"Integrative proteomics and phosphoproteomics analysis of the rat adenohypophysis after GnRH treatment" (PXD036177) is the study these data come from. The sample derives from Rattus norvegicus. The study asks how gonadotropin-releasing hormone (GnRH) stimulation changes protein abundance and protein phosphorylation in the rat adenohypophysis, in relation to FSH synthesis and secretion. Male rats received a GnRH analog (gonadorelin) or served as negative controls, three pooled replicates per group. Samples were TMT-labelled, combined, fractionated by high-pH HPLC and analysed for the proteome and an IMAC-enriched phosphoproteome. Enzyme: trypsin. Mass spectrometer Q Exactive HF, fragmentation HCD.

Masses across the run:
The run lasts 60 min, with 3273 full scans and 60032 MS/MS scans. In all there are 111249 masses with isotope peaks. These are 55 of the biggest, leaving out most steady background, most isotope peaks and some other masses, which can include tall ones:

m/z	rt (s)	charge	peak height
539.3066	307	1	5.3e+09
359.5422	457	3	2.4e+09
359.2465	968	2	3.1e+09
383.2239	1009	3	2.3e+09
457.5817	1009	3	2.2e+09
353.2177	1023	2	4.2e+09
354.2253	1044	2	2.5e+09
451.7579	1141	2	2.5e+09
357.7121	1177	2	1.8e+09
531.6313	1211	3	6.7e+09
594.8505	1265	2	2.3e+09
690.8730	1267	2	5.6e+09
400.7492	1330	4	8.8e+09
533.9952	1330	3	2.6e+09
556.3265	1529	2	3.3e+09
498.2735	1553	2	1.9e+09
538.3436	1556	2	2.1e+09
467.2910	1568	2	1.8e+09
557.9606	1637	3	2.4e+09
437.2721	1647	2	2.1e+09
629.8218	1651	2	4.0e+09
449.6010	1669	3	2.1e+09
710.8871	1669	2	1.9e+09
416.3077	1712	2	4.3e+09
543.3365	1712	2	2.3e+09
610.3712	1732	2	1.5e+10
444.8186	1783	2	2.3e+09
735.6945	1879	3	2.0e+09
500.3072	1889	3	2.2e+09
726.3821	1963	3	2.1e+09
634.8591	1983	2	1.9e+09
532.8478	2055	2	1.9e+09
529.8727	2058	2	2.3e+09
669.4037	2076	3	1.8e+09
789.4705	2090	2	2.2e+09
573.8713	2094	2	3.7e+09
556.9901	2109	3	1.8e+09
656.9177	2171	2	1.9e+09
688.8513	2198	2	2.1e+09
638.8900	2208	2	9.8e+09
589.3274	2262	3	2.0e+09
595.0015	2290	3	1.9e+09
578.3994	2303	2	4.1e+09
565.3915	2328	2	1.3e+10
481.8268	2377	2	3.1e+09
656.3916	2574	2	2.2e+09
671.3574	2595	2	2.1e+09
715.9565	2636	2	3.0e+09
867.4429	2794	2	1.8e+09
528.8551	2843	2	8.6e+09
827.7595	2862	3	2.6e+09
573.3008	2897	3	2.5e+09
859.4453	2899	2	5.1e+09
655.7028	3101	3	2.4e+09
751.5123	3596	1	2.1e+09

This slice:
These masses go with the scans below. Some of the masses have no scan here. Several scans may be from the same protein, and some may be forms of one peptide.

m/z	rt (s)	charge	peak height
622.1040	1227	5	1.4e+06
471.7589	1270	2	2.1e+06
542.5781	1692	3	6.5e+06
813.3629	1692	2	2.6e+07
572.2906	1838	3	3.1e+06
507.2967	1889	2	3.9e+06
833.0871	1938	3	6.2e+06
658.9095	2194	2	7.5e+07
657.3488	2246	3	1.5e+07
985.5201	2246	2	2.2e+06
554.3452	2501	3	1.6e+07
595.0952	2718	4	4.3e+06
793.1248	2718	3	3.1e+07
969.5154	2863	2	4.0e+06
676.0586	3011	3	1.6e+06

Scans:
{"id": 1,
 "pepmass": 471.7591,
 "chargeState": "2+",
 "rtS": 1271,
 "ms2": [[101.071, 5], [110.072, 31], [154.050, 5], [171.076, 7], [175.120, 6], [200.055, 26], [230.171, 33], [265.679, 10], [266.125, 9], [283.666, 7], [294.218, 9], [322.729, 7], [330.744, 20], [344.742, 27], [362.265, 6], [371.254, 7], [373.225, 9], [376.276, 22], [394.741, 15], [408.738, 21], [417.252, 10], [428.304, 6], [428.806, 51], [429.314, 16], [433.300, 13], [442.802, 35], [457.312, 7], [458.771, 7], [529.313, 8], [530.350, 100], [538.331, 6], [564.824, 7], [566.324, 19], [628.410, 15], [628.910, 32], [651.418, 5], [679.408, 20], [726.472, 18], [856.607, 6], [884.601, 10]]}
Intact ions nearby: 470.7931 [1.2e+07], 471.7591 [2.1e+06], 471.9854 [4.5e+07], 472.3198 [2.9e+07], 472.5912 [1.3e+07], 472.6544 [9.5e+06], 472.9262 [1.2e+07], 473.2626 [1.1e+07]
Leading candidate: not identified

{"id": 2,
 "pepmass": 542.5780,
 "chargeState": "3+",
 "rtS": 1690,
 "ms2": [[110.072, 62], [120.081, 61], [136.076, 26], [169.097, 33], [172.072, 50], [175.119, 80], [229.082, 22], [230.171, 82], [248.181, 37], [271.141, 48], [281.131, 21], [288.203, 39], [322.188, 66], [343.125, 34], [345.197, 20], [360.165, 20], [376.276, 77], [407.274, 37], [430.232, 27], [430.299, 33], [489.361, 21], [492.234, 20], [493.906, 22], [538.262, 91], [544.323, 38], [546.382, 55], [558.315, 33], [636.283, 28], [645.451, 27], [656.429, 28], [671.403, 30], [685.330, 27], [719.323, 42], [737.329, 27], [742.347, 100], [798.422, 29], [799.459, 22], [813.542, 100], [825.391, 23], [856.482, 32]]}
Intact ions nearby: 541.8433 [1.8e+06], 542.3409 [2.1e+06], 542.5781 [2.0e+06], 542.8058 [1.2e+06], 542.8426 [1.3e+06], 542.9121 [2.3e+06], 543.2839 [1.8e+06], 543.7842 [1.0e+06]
Leading candidate: [TMT6plex]-DM[Oxidation]SGTM[Oxidation]GFSEFR (0.99)
Peak annotations: {"742.35": "y6", "538.26": "y4", "230.17": "intact tag", "175.12": "y1", "322.19": "y2", "120.08": "imm(F)", "719.32": "b5-H2O", "636.28": "b4", "685.33": "y5", "737.33": "b5", "825.39": "y7-CH4SO", "492.23": "b2", "345.20": "b1"}

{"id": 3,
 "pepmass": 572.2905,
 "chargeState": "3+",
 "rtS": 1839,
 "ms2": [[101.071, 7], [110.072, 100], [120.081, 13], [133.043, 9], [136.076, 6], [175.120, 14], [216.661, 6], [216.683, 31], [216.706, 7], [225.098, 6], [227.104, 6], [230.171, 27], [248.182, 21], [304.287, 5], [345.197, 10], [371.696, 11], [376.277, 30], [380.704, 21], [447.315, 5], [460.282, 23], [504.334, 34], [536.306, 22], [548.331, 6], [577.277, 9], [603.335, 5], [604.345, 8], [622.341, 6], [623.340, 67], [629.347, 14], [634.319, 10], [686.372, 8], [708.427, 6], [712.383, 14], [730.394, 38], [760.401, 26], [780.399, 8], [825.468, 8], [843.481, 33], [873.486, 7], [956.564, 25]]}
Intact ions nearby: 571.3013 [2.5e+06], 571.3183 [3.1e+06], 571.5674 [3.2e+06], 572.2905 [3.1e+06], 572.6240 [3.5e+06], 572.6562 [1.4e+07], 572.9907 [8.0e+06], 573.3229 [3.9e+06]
Leading candidate: [TMT6plex]-RGFQGSFEELC[Carbamidomethyl]R (0.90)
Peak annotations: {"230.17": "intact tag", "175.12": "y1", "120.08": "imm(F)", "634.32": "b9²⁺", "133.04": "imm(C(cam))", "577.28": "y4", "101.07": "imm(Q)"}
Likely co-fragmented peptide: [TMT6plex]-DVGAGTLLHSC[Carbamidomethyl]K[TMT6plex] (3+), giving y1 376.28, y2 536.31, y3 623.34, b5 629.35, b6 730.39, y4 760.40, b7 843.48, y5 873.49, b8 956.56

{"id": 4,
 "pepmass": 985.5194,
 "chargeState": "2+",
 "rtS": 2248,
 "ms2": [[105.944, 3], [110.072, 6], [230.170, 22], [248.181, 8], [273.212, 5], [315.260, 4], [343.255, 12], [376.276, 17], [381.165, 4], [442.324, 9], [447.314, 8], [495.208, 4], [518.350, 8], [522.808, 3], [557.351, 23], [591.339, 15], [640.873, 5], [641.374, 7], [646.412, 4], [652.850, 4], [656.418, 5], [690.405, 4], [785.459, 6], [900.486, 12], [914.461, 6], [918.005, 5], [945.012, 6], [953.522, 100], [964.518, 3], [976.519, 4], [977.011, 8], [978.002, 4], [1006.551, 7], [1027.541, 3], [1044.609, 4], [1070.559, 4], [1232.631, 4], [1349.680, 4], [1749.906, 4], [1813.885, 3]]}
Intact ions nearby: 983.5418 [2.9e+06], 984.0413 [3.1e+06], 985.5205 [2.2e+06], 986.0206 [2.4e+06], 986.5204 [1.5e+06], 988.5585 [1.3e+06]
Leading candidate: [TMT6plex]-LVDVEDM[Oxidation]NYQAAK[TMT6plex] (0.99)
Peak annotations: {"953.52": "parent-CH4SO²⁺", "557.35": "b3", "230.17": "intact tag", "376.28": "y1", "900.49": "b6", "343.26": "b1", "442.32": "b2", "977.01": "parent-NH3²⁺", "447.31": "y2", "518.35": "y3", "1006.55": "y7-CH4SO", "785.46": "b5", "656.42": "b4", "315.26": "a1", "646.41": "y4", "976.52": "parent-H2O²⁺", "1070.56": "y7"}

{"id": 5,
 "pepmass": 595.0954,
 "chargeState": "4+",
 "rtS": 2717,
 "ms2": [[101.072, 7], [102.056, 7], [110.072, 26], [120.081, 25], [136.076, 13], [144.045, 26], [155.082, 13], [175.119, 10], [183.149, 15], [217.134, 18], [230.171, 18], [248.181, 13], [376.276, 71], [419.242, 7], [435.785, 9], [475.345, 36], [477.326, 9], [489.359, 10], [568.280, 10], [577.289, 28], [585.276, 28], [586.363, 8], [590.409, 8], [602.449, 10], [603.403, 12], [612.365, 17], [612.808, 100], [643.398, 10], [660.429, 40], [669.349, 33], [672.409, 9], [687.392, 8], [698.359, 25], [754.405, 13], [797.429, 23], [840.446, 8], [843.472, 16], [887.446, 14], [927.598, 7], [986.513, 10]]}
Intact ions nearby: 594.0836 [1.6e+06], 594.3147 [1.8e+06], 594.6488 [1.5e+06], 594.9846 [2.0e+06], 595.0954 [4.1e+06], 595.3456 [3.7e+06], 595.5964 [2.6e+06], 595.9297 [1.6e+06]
Leading candidate: [TMT6plex]-LTHGDSPSEALIGPLGQVK[TMT6plex] (0.99)
Peak annotations: {"612.81": "b10²⁺", "376.28": "y1", "660.43": "y4", "475.35": "y2", "669.35": "b11²⁺", "577.29": "b9²⁺", "110.07": "imm(H)", "230.17": "intact tag", "754.41": "b13²⁺", "155.08": "int GP", "603.40": "y3", "643.40": "y4-NH3", "568.28": "b9-H2O²⁺", "435.79": "y6²⁺", "840.45": "b6", "101.07": "imm(Q)", "102.06": "imm(E)"}

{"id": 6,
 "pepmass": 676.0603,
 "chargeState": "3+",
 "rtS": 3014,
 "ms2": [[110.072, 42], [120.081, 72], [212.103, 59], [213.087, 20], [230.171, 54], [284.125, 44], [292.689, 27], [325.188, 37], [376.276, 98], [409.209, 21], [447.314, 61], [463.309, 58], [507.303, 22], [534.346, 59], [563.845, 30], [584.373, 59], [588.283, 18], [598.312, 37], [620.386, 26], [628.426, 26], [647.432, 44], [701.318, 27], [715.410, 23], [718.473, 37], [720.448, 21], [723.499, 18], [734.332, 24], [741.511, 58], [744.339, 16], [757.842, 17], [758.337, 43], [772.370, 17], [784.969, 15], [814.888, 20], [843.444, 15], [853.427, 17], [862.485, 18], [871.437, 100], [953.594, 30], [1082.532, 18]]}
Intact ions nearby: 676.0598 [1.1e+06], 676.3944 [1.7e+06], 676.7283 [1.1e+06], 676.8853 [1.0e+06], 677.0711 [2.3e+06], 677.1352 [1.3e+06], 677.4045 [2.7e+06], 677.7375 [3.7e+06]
Leading candidate: [TMT6plex]-DNEPSVPNLLALASK[TMT6plex] (0.99)
Peak annotations: {"871.44": "b6", "376.28": "y1", "534.35": "y3", "463.31": "y2", "230.17": "intact tag", "647.43": "y4", "718.47": "y5", "325.19": "int PNL", "1082.53": "b8", "588.28": "b3", "772.37": "b5", "853.43": "b6-H2O", "843.44": "a6"}

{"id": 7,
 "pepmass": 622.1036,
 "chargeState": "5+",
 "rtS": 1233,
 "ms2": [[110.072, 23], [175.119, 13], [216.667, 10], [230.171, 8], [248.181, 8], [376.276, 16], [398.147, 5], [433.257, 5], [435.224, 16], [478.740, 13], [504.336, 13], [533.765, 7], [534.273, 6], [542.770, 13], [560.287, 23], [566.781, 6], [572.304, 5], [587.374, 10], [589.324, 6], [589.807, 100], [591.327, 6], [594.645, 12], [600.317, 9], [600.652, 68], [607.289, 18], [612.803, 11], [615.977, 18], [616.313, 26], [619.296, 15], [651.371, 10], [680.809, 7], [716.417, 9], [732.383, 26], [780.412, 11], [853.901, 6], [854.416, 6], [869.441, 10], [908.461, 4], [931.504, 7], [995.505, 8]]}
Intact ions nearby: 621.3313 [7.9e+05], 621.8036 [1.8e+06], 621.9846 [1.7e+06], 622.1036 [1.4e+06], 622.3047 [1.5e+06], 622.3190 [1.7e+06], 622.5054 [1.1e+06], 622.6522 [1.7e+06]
Leading candidate: no peptide assigned
Several fragments fit a peptide of similar m/z: [TMT6plex]-MEELHSQEM[Oxidation]QK[TMT6plex] (3+), giving y1 376.28, y2 504.34, b3 619.30, y3 651.37, b4 732.38, y4 780.41, b5 869.44, y6 995.51

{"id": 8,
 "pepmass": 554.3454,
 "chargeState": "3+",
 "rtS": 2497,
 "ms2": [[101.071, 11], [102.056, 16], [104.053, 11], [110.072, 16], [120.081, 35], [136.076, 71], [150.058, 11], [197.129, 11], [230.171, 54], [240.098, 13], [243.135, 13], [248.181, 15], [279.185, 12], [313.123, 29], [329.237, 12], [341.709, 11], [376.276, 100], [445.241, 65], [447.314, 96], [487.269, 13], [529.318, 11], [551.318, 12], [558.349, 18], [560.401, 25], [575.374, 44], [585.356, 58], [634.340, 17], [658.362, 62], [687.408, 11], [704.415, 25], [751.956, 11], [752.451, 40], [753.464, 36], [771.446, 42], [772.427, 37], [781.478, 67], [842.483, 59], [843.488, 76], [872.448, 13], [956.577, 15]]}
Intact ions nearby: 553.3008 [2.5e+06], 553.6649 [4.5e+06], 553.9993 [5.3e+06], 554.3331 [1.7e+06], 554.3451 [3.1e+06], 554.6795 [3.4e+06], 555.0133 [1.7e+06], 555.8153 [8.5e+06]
Leading candidate: [TMT6plex]-SFRPGDIVLAK[TMT6plex] (0.90)
Peak annotations: {"376.28": "y1", "447.31": "y2", "445.24": "b6²⁺", "230.17": "intact tag", "120.08": "imm(F)", "560.40": "y3", "872.45": "b6-NH3", "551.32": "b8²⁺"}

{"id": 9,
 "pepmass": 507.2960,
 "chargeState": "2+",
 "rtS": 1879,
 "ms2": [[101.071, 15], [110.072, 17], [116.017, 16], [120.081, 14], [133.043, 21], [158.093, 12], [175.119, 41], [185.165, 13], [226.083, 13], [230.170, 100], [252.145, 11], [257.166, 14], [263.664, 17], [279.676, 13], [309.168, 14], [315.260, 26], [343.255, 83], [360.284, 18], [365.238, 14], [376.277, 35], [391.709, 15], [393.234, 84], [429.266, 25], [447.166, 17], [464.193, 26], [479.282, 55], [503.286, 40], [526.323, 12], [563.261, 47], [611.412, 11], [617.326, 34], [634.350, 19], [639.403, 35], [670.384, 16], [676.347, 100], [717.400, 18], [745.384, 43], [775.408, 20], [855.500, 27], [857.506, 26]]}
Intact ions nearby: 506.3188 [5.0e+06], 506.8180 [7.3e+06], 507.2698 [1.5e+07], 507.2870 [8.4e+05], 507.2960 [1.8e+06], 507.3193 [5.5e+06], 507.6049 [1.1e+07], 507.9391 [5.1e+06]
Leading candidate: [TMT6plex]-QAPILNE (0.90)
Peak annotations: {"230.17": "intact tag", "639.40": "b4", "429.27": "b2", "101.07": "imm(Q)", "526.32": "b3", "611.41": "a4"}
Likely co-fragmented peptide: [TMT6plex]-IC[Carbamidomethyl]NQVLVC[Carbamidomethyl]ER (3+), giving y1 175.12, y3 464.19, b2 503.29, y4 563.26, b3 617.33, y5 676.35, b4 745.38, y6 775.41

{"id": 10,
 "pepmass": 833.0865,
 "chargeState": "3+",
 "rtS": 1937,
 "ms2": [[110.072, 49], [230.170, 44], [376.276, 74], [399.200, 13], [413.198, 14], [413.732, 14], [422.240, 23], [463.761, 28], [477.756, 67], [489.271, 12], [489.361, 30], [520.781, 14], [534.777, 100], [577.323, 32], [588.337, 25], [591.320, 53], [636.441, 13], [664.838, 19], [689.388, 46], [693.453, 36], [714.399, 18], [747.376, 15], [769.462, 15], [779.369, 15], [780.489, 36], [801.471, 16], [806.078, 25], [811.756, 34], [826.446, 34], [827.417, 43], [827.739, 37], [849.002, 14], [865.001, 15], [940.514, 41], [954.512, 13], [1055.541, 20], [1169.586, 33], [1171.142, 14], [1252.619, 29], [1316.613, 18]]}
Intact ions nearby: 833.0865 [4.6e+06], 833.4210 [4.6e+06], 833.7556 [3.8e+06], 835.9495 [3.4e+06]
Leading candidate: [TMT6plex]-GAMVTHQNIM[Oxidation]NDC[Carbamidomethyl]SGFIK[TMT6plex] (0.99)
Peak annotations: {"534.78": "b8²⁺", "376.28": "y1", "477.76": "b7²⁺", "591.32": "b9²⁺", "110.07": "imm(H)", "689.39": "b5", "230.17": "intact tag", "827.42": "parent-NH3³⁺", "940.51": "y6", "780.49": "y5", "693.45": "y4", "811.76": "parent-CH4SO³⁺", "826.45": "b6", "1169.59": "y8", "489.36": "y2", "1252.62": "y9-CH4SO", "588.34": "b4", "1055.54": "y7", "664.84": "b10²⁺", "1316.61": "y9", "779.37": "b12²⁺", "413.73": "b6²⁺", "954.51": "b7", "489.27": "b3"}

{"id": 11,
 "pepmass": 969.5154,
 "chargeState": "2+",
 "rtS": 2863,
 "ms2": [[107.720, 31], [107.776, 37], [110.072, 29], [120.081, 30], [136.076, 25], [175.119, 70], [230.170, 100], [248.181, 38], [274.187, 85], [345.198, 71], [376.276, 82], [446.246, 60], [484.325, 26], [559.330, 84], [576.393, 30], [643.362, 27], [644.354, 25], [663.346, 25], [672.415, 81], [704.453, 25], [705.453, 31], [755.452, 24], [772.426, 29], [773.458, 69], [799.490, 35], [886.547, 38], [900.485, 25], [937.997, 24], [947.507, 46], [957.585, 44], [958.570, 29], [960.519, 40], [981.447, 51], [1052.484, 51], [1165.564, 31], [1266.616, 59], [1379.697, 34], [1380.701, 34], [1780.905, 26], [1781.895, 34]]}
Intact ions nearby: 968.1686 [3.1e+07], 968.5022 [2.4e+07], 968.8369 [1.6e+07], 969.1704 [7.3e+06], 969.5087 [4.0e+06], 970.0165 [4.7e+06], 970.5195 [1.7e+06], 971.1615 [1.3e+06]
Leading candidate: [TMT6plex]-DTLLTLAGC[Carbamidomethyl]TPYEVR (0.99)
Peak annotations: {"230.17": "intact tag", "274.19": "y2", "559.33": "b3", "672.42": "b4", "345.20": "b1", "175.12": "y1", "773.46": "b5", "446.25": "b2", "1266.62": "y11", "981.45": "y8", "1052.48": "y9", "957.59": "b7", "960.52": "parent-H2O²⁺", "886.55": "b6", "1380.70": "y12+i", "1379.70": "y12", "1165.56": "y10", "663.35": "y5", "136.08": "imm(Y)", "755.45": "b5-H2O"}

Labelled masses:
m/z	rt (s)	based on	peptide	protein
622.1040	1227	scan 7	unknown	-
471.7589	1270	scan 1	unknown	-
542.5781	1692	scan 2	[TMT6plex]-DM[Oxidation]SGTM[Oxidation]GFSEFR	Sri
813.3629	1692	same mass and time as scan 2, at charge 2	[TMT6plex]-DM[Oxidation]SGTM[Oxidation]GFSEFR	Sri
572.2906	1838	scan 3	[TMT6plex]-RGFQGSFEELC[Carbamidomethyl]R	Acsl1
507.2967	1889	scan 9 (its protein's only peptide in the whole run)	[TMT6plex]-QAPILNE	Slc37a3 (rests on one peptide)
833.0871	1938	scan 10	[TMT6plex]-GAMVTHQNIM[Oxidation]NDC[Carbamidomethyl]SGFIK[TMT6plex]	Acsl1
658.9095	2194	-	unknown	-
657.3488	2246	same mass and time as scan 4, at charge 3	[TMT6plex]-LVDVEDM[Oxidation]NYQAAK[TMT6plex]	Acsl1
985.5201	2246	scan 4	[TMT6plex]-LVDVEDM[Oxidation]NYQAAK[TMT6plex]	Acsl1
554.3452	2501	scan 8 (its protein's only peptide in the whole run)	[TMT6plex]-SFRPGDIVLAK[TMT6plex]	Exosc1 (rests on one peptide)
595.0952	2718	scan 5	[TMT6plex]-LTHGDSPSEALIGPLGQVK[TMT6plex]	Esyt1
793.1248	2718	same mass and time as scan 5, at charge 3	[TMT6plex]-LTHGDSPSEALIGPLGQVK[TMT6plex]	Esyt1
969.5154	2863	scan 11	[TMT6plex]-DTLLTLAGC[Carbamidomethyl]TPYEVR	Irf2bpl
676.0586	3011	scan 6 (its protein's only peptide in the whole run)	[TMT6plex]-DNEPSVPNLLALASK[TMT6plex]	Naaladl2 (rests on one peptide)

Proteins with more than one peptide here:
- Scans 3, 4 and 10: 3 peptides of Long-chain-fatty-acid--CoA ligase 1 (Acsl1, P18163). These scans cover residues 286-303, 492-504 and 616-627 of its 699 residues.